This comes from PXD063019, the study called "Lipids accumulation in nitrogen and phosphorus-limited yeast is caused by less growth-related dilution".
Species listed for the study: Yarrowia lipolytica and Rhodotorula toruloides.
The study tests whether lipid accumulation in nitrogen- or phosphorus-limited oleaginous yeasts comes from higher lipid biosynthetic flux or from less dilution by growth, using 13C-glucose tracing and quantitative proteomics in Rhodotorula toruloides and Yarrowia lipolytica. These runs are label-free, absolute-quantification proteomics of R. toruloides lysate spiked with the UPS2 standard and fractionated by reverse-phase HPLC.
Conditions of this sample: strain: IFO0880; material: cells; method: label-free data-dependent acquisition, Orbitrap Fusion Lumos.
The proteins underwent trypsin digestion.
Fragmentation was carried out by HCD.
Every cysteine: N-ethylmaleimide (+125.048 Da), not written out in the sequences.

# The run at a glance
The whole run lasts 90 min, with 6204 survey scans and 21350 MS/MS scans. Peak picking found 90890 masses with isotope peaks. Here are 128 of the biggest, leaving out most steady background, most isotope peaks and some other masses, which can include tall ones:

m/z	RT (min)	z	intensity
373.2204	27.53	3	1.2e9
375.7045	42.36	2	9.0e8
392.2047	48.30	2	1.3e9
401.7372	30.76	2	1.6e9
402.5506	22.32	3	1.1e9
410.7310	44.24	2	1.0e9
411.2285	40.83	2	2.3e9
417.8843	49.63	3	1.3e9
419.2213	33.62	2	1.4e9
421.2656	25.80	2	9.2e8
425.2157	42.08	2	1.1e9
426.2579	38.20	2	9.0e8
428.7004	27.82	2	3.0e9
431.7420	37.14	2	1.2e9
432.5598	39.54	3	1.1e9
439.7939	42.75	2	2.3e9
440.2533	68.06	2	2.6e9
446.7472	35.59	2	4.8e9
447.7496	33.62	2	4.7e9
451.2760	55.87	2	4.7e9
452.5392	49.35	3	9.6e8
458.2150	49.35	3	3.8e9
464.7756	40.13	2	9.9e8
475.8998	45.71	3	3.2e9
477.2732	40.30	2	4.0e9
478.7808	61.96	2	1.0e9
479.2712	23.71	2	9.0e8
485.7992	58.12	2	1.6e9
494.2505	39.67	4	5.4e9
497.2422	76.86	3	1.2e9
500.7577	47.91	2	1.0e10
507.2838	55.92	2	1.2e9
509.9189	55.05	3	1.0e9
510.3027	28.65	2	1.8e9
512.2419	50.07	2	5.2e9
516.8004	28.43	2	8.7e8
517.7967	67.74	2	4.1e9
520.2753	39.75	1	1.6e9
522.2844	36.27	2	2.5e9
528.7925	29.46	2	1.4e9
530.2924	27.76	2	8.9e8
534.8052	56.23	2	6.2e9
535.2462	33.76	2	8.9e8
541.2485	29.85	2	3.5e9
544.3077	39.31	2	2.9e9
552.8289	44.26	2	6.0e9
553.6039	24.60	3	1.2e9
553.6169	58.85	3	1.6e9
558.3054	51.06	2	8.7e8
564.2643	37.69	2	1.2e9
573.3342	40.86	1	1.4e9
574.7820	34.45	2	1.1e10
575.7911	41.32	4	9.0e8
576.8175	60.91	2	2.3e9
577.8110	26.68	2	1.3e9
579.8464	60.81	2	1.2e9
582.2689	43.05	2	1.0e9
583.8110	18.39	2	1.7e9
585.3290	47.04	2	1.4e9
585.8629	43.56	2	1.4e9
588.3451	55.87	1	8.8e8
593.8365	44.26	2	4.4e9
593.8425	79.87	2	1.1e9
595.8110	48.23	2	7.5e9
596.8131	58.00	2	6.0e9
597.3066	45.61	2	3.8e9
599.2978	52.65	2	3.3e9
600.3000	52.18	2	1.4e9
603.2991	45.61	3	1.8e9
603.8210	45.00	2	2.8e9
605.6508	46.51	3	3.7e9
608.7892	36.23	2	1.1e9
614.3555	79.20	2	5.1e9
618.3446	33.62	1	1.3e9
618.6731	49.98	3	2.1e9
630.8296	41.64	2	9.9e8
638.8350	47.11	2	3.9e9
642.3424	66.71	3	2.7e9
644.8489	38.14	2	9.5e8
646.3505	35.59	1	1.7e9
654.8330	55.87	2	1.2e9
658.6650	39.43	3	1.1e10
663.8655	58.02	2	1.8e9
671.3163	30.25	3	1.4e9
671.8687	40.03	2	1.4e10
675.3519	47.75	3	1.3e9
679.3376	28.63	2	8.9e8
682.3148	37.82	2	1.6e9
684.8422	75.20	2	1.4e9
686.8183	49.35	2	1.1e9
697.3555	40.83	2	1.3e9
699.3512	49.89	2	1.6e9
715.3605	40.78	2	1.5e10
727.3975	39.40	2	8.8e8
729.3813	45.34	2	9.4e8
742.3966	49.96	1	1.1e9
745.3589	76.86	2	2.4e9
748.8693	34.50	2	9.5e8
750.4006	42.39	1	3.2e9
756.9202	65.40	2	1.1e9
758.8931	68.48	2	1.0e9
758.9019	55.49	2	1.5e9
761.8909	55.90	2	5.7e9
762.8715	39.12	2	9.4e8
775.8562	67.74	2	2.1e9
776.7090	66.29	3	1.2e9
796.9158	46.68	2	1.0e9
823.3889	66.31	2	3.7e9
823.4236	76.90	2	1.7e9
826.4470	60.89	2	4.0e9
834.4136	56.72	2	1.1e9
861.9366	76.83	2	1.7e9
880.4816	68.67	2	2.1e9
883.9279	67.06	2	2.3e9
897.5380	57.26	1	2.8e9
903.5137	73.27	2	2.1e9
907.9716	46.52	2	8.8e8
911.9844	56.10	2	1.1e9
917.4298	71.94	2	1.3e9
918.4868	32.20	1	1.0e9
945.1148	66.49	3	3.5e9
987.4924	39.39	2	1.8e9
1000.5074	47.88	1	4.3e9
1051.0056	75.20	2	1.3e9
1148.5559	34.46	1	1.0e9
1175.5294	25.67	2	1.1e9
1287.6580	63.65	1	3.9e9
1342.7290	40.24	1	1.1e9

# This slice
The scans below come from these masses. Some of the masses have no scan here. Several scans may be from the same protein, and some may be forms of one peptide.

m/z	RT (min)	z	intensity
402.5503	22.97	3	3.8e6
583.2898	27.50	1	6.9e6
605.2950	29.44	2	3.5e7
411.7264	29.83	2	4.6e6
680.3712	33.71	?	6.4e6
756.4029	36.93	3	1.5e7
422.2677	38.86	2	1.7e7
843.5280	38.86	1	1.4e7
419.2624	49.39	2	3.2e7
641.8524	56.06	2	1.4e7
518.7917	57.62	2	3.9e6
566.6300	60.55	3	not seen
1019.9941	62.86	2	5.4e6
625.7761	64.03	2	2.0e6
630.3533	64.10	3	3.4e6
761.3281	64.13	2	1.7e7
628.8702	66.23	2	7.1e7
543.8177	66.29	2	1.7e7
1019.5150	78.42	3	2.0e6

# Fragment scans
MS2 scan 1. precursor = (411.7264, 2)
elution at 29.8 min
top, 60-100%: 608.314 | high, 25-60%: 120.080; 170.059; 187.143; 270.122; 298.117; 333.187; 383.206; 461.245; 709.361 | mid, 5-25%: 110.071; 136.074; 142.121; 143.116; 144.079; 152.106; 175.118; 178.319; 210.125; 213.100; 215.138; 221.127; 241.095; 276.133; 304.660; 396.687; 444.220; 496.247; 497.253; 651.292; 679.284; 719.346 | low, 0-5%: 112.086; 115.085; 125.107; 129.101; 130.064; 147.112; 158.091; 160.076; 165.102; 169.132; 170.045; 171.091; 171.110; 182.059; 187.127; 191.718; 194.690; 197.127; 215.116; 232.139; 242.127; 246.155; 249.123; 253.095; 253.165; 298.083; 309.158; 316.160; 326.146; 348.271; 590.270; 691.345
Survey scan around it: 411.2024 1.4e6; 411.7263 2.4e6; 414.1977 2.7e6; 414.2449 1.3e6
Ranked matches:
1. LTFQSAR, 0.98
Assignments:
- 112.086: immonium R-NH3
- 120.080: immonium F
- 158.091: y1-NH3
- 175.118: y1
- 187.143: a2
- 197.127: b2-H2O
- 215.138: b2
- 221.127: int(TF-CO)
- 246.155: y2
- 249.123: int(TF)
- 276.133: int(FQ)
- 304.660: y5^2+
- 316.160: y3-NH3
- 333.187: y3
- 444.220: y4-NH3
- 461.245: y4
- 608.314: y5
- 691.345: y6-H2O
- 709.361: y6

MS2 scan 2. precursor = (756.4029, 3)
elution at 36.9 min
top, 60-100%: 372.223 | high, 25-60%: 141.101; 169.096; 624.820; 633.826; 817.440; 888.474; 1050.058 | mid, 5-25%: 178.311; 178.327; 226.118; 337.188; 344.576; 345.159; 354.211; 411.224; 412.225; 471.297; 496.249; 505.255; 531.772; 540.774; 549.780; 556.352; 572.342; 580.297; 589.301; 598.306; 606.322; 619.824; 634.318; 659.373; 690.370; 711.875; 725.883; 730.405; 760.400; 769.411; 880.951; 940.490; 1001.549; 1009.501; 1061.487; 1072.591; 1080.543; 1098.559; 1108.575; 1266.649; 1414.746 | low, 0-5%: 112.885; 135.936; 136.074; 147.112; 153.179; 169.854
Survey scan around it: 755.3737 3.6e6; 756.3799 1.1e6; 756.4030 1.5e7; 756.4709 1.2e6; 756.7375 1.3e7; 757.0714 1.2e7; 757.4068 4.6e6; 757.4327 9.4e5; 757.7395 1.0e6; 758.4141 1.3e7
Ranked matches:
1. PAPAARPTASTSSAIASASTVPQK, 0.99
Assignments:
- 141.101: a2
- 147.112: y1
- 169.096: b2
- 226.118: int(PQ)
- 337.188: b4
- 354.211: y3-H2O
- 372.223: y3
- 471.297: y4
- 572.342: y5
- 589.301: b13-H2O^2+
- 598.306: b13^2+
- 624.820: b14-H2O^2+
- 633.826: b14^2+
- 659.373: y6
- 690.370: b15^2+
- 725.883: b16^2+
- 730.405: y7
- 760.400: b17-H2O^2+
- 769.411: b17^2+
- 817.440: y8
- 888.474: y9
- 1001.549: y10
- 1050.058: y22^2+
- 1072.591: y11
- 1108.575: b12
- 1266.649: b14

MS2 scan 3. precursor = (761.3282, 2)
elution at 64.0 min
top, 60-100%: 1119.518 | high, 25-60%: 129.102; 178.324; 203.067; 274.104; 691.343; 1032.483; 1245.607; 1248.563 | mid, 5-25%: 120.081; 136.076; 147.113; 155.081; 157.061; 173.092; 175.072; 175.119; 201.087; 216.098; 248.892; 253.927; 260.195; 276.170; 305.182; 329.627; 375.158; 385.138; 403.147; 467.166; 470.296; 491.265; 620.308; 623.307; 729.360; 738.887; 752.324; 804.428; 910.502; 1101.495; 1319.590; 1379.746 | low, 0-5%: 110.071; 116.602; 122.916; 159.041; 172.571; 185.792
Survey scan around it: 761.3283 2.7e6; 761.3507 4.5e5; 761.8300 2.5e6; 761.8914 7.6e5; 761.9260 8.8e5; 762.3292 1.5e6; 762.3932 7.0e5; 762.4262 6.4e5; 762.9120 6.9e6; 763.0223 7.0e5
Ranked matches:
1. SDAESCLAEWGTK, 0.99
Assignments:
- 129.102: y1-H2O
- 147.113: y1
- 173.092: int(AE-CO)
- 175.072: a2
- 201.087: int(AE)
- 203.067: b2
- 274.104: b3
- 305.182: y3
- 385.138: b4-H2O
- 403.147: b4
- 491.265: y4
- 620.308: y5
- 691.343: y6
- 752.324: precursor-H2O^2+
- 804.428: y7
- 1032.483: y8
- 1101.495: y9-H2O
- 1119.518: y9
- 1248.563: y10
- 1319.590: y11

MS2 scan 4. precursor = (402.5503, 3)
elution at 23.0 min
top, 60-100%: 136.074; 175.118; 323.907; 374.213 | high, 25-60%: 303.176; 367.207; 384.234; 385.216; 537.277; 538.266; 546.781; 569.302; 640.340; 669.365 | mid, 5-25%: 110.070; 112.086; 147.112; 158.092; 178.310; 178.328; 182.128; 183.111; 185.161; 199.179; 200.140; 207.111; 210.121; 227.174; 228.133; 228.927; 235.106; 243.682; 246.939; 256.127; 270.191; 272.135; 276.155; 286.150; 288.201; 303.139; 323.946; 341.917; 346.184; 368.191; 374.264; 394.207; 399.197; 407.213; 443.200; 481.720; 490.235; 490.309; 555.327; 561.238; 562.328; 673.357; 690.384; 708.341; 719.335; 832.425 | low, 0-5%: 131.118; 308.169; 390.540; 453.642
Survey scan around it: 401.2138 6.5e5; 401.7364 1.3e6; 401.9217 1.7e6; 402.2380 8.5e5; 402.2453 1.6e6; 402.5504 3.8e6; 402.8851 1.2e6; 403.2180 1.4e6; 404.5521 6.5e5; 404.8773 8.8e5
Ranked matches:
1. LLRN[Deamidated]GNYAQR, 0.98
Assignments:
- 112.086: immonium R-NH3
- 136.074: immonium Y
- 158.092: y1-NH3
- 175.118: y1
- 199.179: a2
- 207.111: int(YA-CO)
- 227.174: b2
- 235.106: int(YA)
- 270.191: int(LR)
- 272.135: int(RN[Deamidated])
- 286.150: y2-NH3
- 303.176: y2
- 374.213: y3
- 385.216: int(LRN[Deamidated])
- 443.200: int(RN[Deamidated]GN)
- 481.720: y8-NH3^2+
- 490.235: y8^2+
- 537.277: y4
- 538.266: y9-NH3^2+
- 546.781: y9^2+
- 555.327: b5
- 669.365: b6
- 708.341: y6
- 832.425: b7

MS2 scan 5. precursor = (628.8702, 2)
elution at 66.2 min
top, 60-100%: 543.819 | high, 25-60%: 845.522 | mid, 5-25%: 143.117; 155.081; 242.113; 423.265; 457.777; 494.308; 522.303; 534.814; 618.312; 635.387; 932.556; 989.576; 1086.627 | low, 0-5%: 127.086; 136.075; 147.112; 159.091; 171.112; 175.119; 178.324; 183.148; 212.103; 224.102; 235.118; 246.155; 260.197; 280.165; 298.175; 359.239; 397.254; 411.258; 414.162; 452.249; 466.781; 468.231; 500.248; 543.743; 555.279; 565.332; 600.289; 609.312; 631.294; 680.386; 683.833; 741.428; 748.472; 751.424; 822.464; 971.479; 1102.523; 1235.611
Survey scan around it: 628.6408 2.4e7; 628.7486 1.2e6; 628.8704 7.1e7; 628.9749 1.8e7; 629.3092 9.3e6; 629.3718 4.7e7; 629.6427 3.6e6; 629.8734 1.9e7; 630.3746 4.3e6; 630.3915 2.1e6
Ranked matches:
1. AVPGSPIIYIAR, 0.99
Assignments:
- 127.086: int(PG-CO)
- 136.075: immonium Y
- 143.117: a2
- 155.081: int(PG)
- 171.112: b2
- 175.119: y1
- 224.102: int(PGS-H2O)
- 242.113: int(PGS)
- 246.155: y2
- 280.165: int(SPI-H2O)
- 298.175: int(SPI)
- 359.239: y3
- 411.258: int(SPII)
- 423.265: y7^2+
- 452.249: int(PGSPI)
- 457.777: y8-H2O^2+
- 466.781: y8^2+
- 522.303: y4
- 534.814: y10-H2O^2+
- 543.819: y10^2+
- 565.332: int(PGSPII)
- 635.387: y5
- 748.472: y6
- 845.522: y7
- 932.556: y8
- 989.576: y9
- 1086.627: y10

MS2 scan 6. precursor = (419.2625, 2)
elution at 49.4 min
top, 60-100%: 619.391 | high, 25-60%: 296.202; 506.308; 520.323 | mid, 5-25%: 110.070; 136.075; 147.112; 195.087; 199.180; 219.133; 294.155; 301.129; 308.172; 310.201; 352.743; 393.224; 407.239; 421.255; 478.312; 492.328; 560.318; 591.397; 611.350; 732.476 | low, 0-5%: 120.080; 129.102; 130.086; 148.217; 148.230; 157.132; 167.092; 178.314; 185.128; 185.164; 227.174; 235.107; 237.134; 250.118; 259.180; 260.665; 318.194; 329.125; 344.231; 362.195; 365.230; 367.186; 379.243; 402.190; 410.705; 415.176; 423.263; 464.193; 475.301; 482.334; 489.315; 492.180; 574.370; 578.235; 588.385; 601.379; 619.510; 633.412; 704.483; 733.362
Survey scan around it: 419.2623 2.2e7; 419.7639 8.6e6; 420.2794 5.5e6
Ranked matches:
1. LLGHVVIS, 0.90
Assignments:
- 110.070: immonium H
- 167.092: int(GH-CO)
- 195.087: int(GH)
- 199.180: a2
- 219.133: y2
- 227.174: b2
- 237.134: int(HV)
- 260.665: b5^2+
- 294.155: int(GHV)
- 308.172: int(LGH)
- 310.201: b6^2+
- 393.224: int(GHVV)
- 407.239: int(LGHV)
- 421.255: b4
- 492.328: a5
- 520.323: b5
- 591.397: a6
- 601.379: b6-H2O
- 611.350: y6
- 619.391: b6
- 704.483: a7
- 732.476: b7

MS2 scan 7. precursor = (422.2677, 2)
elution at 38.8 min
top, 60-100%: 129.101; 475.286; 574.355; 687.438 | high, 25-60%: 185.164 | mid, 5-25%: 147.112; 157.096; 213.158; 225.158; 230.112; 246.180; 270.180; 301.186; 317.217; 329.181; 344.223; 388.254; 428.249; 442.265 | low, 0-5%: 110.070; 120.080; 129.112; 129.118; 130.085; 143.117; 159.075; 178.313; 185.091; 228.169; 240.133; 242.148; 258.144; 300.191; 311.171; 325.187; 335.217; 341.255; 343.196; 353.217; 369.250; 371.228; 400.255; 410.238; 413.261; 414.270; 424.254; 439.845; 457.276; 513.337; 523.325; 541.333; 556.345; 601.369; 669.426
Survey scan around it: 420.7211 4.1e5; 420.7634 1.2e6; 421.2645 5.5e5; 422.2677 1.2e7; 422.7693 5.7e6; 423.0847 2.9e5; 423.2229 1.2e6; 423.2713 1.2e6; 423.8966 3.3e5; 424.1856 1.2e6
Ranked matches:
1. GVLVSAAVK, 0.99
Assignments:
- 129.101: a2
- 130.085: y1-NH3
- 147.112: y1
- 157.096: b2
- 159.075: int(SA)
- 185.164: int(VL-CO)
- 213.158: int(VL)
- 228.169: y2-H2O
- 230.112: int(SAA)
- 240.133: int(VSA-H2O)
- 242.148: int(AAV)
- 246.180: y2
- 258.144: int(VSA)
- 270.180: b3
- 300.191: y3-NH3
- 317.217: y3
- 329.181: int(VSAA)
- 335.217: y7-H2O^2+
- 341.255: a4
- 344.223: y7^2+
- 369.250: b4
- 371.228: y4-NH3
- 388.254: y4
- 413.261: precursor-H2O^2+
- 457.276: y5-H2O
- 475.286: y5
- 556.345: y6-H2O
- 574.355: y6
- 669.426: y7-H2O
- 687.438: y7

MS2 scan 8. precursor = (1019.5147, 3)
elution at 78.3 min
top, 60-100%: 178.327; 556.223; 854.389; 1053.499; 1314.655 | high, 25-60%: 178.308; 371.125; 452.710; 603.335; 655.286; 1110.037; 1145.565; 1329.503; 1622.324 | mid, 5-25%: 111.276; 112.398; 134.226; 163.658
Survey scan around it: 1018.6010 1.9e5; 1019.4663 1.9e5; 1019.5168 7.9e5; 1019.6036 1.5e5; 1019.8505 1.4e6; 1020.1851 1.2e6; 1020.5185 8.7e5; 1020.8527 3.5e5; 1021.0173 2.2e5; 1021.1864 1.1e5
Ranked matches:
1. LSDLPQLALPTDYPRPSGENALSM[Oxidation]VEAR, 0.60
2. something unlisted, 0.40
Assignments:
- 1053.499: y19^2+
- 1110.037: y20^2+
- 1145.565: y21^2+
- 1314.655: y24^2+

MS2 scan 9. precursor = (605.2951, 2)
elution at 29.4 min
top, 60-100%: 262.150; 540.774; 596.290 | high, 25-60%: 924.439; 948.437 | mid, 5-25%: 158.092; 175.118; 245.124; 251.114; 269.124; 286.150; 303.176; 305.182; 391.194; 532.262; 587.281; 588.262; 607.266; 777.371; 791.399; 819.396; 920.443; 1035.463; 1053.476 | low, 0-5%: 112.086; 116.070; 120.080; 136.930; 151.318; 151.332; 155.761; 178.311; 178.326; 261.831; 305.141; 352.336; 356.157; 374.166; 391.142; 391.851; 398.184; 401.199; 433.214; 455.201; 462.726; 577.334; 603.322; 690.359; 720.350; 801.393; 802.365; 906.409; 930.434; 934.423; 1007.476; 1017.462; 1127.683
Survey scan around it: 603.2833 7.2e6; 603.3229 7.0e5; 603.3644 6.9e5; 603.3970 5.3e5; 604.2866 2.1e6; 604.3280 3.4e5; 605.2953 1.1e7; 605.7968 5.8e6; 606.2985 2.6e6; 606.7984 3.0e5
Ranked matches:
1. ERFGLSEESR, 0.99
Assignments:
- 112.086: immonium R-NH3
- 120.080: immonium F
- 158.092: y1-NH3
- 175.118: y1
- 245.124: y2-NH3
- 262.150: y2
- 269.124: b2-NH3
- 286.150: b2
- 374.166: y3-NH3
- 391.194: y3
- 401.199: b7-H2O^2+
- 433.214: b3
- 462.726: y8^2+
- 532.262: y9-NH3^2+
- 540.774: y9^2+
- 596.290: precursor-H2O^2+
- 603.322: b5
- 607.266: y5
- 690.359: b6
- 720.350: y6
- 777.371: y7
- 791.399: a7
- 801.393: b7-H2O
- 802.365: b7-NH3
- 819.396: b7
- 920.443: a8
- 924.439: y8
- 930.434: b8-H2O
- 948.437: b8
- 1007.476: a9
- 1017.462: b9-H2O
- 1035.463: b9

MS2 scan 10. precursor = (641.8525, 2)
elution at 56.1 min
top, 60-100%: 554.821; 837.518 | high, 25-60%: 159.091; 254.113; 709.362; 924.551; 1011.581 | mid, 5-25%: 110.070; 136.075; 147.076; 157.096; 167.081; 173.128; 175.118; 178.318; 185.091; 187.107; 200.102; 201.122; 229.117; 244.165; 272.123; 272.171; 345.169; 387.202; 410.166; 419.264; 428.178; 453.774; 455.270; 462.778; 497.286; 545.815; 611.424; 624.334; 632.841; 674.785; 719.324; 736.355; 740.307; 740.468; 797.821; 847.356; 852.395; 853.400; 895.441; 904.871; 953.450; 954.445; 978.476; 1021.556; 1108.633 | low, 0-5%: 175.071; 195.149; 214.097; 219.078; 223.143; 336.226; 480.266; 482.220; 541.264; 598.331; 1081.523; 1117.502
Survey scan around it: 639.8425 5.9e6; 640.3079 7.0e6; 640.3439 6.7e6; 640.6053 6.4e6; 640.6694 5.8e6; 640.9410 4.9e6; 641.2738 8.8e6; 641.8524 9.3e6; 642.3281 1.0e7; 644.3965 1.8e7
Ranked matches:
1. SSPSSPEPLLLR, 0.99
Assignments:
- 147.076: a2
- 157.096: int(SP-CO)
- 167.081: int(SP-H2O)
- 175.071: b2
- 175.118: y1
- 185.091: int(SP)
- 254.113: b3-H2O
- 272.123: b3
- 419.264: y7^2+
- 428.178: b5-H2O
- 453.774: y8-H2O^2+
- 462.778: y8^2+
- 497.286: y9-H2O^2+
- 545.815: y10-H2O^2+
- 554.821: y10^2+
- 598.331: y11^2+
- 611.424: y5
- 632.841: precursor-H2O^2+
- 740.468: y6
- 837.518: y7
- 924.551: y8
- 1011.581: y9
- 1108.633: y10

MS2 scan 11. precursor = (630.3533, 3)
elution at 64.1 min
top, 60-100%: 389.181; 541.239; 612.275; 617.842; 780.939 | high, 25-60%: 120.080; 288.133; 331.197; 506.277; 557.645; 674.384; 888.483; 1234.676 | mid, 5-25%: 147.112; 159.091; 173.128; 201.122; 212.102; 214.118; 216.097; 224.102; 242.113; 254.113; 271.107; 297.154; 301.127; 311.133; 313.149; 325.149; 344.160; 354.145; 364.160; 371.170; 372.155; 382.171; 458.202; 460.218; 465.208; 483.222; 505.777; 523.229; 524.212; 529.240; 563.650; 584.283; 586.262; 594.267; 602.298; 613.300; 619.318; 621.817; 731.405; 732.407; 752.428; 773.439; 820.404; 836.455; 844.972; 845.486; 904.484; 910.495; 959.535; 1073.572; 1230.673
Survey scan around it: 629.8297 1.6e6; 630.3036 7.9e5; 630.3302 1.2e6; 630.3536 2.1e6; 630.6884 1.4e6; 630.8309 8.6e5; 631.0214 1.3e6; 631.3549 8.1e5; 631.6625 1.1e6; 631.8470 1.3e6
Ranked matches:
1. ISQGGVLPNIHSELLPSK, 0.99
Assignments:
- 147.112: y1
- 173.128: a2
- 201.122: b2
- 214.118: int(GGV)
- 331.197: y3
- 563.650: y16^3+
- 617.842: y11^2+
- 674.384: y12^2+
- 752.428: b8
- 773.439: y7
- 780.939: y15^2+
- 836.455: y16-NH3^2+
- 844.972: y16^2+
- 888.483: y17^2+
- 910.495: y8
- 1234.676: y11

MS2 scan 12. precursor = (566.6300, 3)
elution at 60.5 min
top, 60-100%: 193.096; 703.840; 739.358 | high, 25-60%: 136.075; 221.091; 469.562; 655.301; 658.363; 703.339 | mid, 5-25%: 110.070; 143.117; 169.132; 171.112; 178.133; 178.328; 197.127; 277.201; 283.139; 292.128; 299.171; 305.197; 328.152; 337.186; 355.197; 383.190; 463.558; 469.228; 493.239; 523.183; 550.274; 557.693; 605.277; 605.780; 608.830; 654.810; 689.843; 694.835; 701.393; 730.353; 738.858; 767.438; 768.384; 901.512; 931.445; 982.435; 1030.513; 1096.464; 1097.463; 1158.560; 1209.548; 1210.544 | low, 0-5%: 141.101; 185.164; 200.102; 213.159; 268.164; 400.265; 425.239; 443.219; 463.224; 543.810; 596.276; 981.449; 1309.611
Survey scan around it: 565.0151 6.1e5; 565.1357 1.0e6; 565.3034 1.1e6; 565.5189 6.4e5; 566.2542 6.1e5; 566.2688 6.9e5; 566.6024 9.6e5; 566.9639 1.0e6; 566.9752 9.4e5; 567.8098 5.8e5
Ranked matches:
1. VAGQLAQVYLPDMHR, 0.99
Assignments:
- 110.070: immonium H
- 136.075: immonium Y
- 143.117: a2
- 171.112: b2
- 328.152: y5^2+
- 443.219: y3
- 655.301: y5
- 767.438: b8
- 768.384: y6
- 931.445: y7
- 1030.513: y8
- 1158.560: y9

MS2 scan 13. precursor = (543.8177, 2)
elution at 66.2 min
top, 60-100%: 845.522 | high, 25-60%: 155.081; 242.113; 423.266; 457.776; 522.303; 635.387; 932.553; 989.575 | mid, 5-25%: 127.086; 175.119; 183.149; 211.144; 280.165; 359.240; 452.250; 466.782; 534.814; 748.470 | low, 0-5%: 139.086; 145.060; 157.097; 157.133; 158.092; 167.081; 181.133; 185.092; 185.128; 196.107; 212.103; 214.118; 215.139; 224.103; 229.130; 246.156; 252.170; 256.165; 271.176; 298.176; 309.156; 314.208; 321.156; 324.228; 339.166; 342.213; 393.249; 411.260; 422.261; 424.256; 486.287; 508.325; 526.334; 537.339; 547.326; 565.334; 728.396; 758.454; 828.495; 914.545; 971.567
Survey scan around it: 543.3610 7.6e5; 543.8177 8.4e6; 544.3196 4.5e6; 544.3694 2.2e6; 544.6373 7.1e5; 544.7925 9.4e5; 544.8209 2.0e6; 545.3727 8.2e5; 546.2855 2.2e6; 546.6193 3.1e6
Compared with scan 5, the neutral mass is about 170.11 Da lighter. Shared peaks include scan 5's y4, y5, y6, y7, y7^2+, y8, y8^2+ and y9.
Ranked matches:
1. PGSPIIYIAR, 0.99
Assignments:
- 127.086: a2
- 145.060: int(GS)
- 155.081: b2
- 157.097: int(SP-CO)
- 157.133: int(IA-CO)
- 158.092: y1-NH3
- 167.081: int(SP-H2O)
- 175.119: y1
- 183.149: int(PI-CO)
- 185.092: int(SP)
- 185.128: int(IA)
- 211.144: int(PI)
- 214.118: a3
- 224.103: b3-H2O
- 229.130: y2-NH3
- 242.113: b3
- 246.156: y2
- 280.165: int(SPI-H2O)
- 298.176: int(SPI)
- 321.156: b4-H2O
- 324.228: int(PII)
- 339.166: b4
- 342.213: y3-NH3
- 359.240: y3
- 411.260: int(SPII)
- 423.266: y7^2+
- 424.256: a5
- 452.250: b5
- 457.776: y8-H2O^2+
- 466.782: y8^2+
- 486.287: y9-H2O^2+
- 522.303: y4
- 534.814: precursor-H2O^2+
- 537.339: a6
- 547.326: b6-H2O
- 565.334: b6
- 635.387: y5
- 728.396: b7
- 748.470: y6
- 828.495: y7-NH3
- 845.522: y7
- 914.545: y8-H2O
- 932.553: y8
- 971.567: y9-H2O
- 989.575: y9

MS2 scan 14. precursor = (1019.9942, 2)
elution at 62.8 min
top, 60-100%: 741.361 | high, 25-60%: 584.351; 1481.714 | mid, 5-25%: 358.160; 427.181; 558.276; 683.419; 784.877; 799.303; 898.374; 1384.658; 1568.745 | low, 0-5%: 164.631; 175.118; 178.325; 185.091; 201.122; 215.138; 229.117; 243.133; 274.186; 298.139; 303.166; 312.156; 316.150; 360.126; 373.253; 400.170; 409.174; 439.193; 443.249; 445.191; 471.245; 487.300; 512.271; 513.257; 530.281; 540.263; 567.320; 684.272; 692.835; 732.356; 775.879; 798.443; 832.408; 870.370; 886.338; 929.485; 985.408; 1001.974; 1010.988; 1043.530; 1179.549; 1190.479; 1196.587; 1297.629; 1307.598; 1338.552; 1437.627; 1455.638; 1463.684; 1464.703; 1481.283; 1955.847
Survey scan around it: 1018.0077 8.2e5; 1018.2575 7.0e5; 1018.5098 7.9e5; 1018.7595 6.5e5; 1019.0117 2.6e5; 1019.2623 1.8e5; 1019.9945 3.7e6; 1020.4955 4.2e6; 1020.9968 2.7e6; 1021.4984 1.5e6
Ranked matches:
1. LEDLSPSTHNM[Oxidation]DVPNVVR, 0.80
2. LEDLSPSTH[Oxidation]NMDVPNVVR, 0.20
Too few site-determining ions to place the modification firmly.
Assignments (best match):
- 175.118: y1
- 185.091: int(SP)
- 201.122: int(LS)
- 215.138: a2
- 229.117: int(DL)
- 243.133: b2
- 274.186: y2
- 298.139: int(DLS-H2O)
- 312.156: int(DVP)
- 316.150: int(DLS)
- 358.160: b3
- 373.253: y3
- 443.249: a4
- 445.191: int(EDLS)
- 471.245: b4
- 487.300: y4
- 530.281: a5
- 540.263: b5-H2O
- 558.276: b5
- 567.320: y5-NH3
- 584.351: y5
- 683.419: y6
- 684.272: int(PSTHNM[Oxidation])
- 692.835: y12^2+
- 732.356: y13-H2O^2+
- 741.361: y13^2+
- 775.879: y14-H2O^2+
- 784.877: y14^2+
- 798.443: y7
- 832.408: y15-H2O^2+
- 1010.988: precursor-H2O^2+
- 1179.549: y10-NH3
- 1196.587: y10
- 1297.629: y11
- 1338.552: b12-H2O
- 1384.658: y12
- 1437.627: b13-H2O
- 1455.638: b13
- 1481.714: y13
- 1568.745: y14

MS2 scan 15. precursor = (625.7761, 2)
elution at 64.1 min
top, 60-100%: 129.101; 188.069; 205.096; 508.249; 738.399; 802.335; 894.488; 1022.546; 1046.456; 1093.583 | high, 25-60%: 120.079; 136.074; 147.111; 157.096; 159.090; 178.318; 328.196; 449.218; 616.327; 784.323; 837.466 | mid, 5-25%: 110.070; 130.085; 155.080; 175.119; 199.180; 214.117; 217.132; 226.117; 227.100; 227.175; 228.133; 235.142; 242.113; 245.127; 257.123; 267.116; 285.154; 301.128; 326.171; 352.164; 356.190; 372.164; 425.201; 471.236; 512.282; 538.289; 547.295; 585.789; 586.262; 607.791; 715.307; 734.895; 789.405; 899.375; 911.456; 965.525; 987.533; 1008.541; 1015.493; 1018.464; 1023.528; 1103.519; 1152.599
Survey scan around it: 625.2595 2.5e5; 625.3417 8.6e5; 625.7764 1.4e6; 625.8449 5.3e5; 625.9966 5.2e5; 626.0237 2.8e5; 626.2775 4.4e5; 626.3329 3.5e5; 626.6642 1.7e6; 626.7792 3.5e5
Ranked matches:
1. YHAVDESPFW, 0.99
Assignments:
- 110.070: immonium H
- 120.079: immonium F
- 136.074: immonium Y
- 159.090: immonium W
- 205.096: y1
- 301.128: b2
- 352.164: y2
- 372.164: b3
- 449.218: y3
- 471.236: b4
- 586.262: b5
- 715.307: b6
- 784.323: b7-H2O
- 802.335: b7
- 899.375: b8
- 1018.464: a9
- 1046.456: b9

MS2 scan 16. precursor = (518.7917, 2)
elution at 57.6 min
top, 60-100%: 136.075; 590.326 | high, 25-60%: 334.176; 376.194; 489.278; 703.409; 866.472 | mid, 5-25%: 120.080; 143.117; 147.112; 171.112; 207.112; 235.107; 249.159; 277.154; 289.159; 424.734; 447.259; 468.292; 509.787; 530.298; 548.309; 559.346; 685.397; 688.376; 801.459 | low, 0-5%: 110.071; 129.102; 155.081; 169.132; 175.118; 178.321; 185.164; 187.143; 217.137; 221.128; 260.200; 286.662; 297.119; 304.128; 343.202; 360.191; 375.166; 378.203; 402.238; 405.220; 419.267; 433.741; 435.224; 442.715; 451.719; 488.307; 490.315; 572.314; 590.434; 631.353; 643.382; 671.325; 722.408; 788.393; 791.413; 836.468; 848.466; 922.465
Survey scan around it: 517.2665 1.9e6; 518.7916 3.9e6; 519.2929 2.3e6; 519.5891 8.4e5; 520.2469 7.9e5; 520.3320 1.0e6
Ranked matches:
1. GLYLTLSGGR, 0.50
2. GIYLTLSGGR, 0.50
Mass alone cannot separate the I and L versions.
Assignments (best match):
- 136.075: immonium Y
- 143.117: a2
- 171.112: b2
- 175.118: y1
- 249.159: int(LY-CO)
- 277.154: int(LY)
- 286.662: y6-H2O^2+
- 289.159: y3
- 334.176: b3
- 343.202: y7-H2O^2+
- 360.191: int(YLT-H2O)
- 376.194: y4
- 378.203: int(YLT)
- 419.267: a4
- 424.734: y8-H2O^2+
- 433.741: y8^2+
- 447.259: b4
- 489.278: y5
- 509.787: precursor-H2O^2+
- 530.298: b5-H2O
- 548.309: b5
- 572.314: y6-H2O
- 590.326: y6
- 643.382: b6-H2O
- 685.397: y7-H2O
- 703.409: y7
- 848.466: y8-H2O
- 866.472: y8

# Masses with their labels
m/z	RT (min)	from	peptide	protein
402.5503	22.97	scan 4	LLRN[Deamidated]GNYAQR	Histone H2A (A0A0K3CFH9)
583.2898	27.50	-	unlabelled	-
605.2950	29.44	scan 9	ERFGLSEESR	Alpha-aminoadipate reductase (A0A0K3CL97)
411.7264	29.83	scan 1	LTFQSAR	RHTO0S11e06282g1_1 (A0A061B7M6)
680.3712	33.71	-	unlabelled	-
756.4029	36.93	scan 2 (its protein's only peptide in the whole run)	PAPAARPTASTSSAIASASTVPQK	BY PROTMAP: gi|472586307|gb|EMS23835.1| RNA exonuclease 1 [Rhodosporidium toruloides NP11] gi|647397606|emb|CDR40775.1| RHTO0S05e07140g1_1 [Rhodosporidium toruloides] (A0A0K3CN62) (rests on one peptide)
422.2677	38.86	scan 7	GVLVSAAVK	BY PROTMAP: gi|342320658|gb|EGU12597.1| Ribosomal processing [Rhodotorula glutinis ATCC 204091] (A0A0K3CB04)
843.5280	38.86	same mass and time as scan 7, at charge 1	GVLVSAAVK	BY PROTMAP: gi|342320658|gb|EGU12597.1| Ribosomal processing [Rhodotorula glutinis ATCC 204091] (A0A0K3CB04)
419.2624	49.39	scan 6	LLGHVVIS	Histone H2A (A0A0K3CFH9)
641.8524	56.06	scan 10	SSPSSPEPLLLR	Alpha-aminoadipate reductase (A0A0K3CL97)
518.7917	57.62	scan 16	GLYLTLSGGR (I or L uncertain)	RHTO0S11e06282g1_1 (A0A061B7M6)
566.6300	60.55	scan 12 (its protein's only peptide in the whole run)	VAGQLAQVYLPDMHR	Uncharacterized protein (A0A0K3CM10) (rests on one peptide)
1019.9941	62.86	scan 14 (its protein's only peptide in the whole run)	LEDLSPSTHNM[Oxidation]DVPNVVR (site uncertain)	Translation initiation factor 5A (A0A511KQB3) (rests on one peptide)
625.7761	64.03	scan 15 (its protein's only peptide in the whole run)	YHAVDESPFW	RHTO0S06e10110g1_1 (A0A061AWU6) (rests on one peptide)
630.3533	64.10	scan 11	ISQGGVLPNIHSELLPSK	Histone H2A (A0A0K3CFH9)
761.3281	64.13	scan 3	SDAESCLAEWGTK	BY PROTMAP: gi|342320658|gb|EGU12597.1| Ribosomal processing [Rhodotorula glutinis ATCC 204091] (A0A0K3CB04)
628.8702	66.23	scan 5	AVPGSPIIYIAR	U three protein 23 (A0A061B584)
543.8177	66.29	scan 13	PGSPIIYIAR	U three protein 23 (A0A061B584)
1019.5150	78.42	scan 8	LSDLPQLALPTDYPRPSGENALSM[Oxidation]VEAR (uncertain)	Alpha-aminoadipate reductase (A0A0K3CL97), if the peptide is right

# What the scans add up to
- Scans 1 and 16: 2 peptides of RHTO0S11e06282g1_1 (RHTO0S_11e06282g, A0A061B7M6). These scans cover residues 121-127 and 442-451 of its 473 residues.
- Scans 3 and 7: 2 peptides of BY PROTMAP: gi|342320658|gb|EGU12597.1| Ribosomal processing [Rhodotorula glutinis ATCC 204091] (FGENESH: predicted gene_1.172, A0A0K3CB04). These scans cover residues 182-194 and 396-404 of its 1132 residues.
- Scans 4, 6 and 11: 3 peptides of Histone H2A (FGENESH: predicted gene_3.273, A0A0K3CFH9). These scans cover residues 38-47 and 101-124 of its 137 residues.
- Scans 5 and 13: 2 peptides of U three protein 23 (RHTO0S_10e04962g, A0A061B584). These scans cover residues 130-141 of its 309 residues.
- Scans 9 and 10: 2 peptides of Alpha-aminoadipate reductase (FGENESH: predicted gene_10.165, A0A0K3CL97). These scans cover residues 136-147 and 555-564 of its 1504 residues. Scan 8 may belong here too.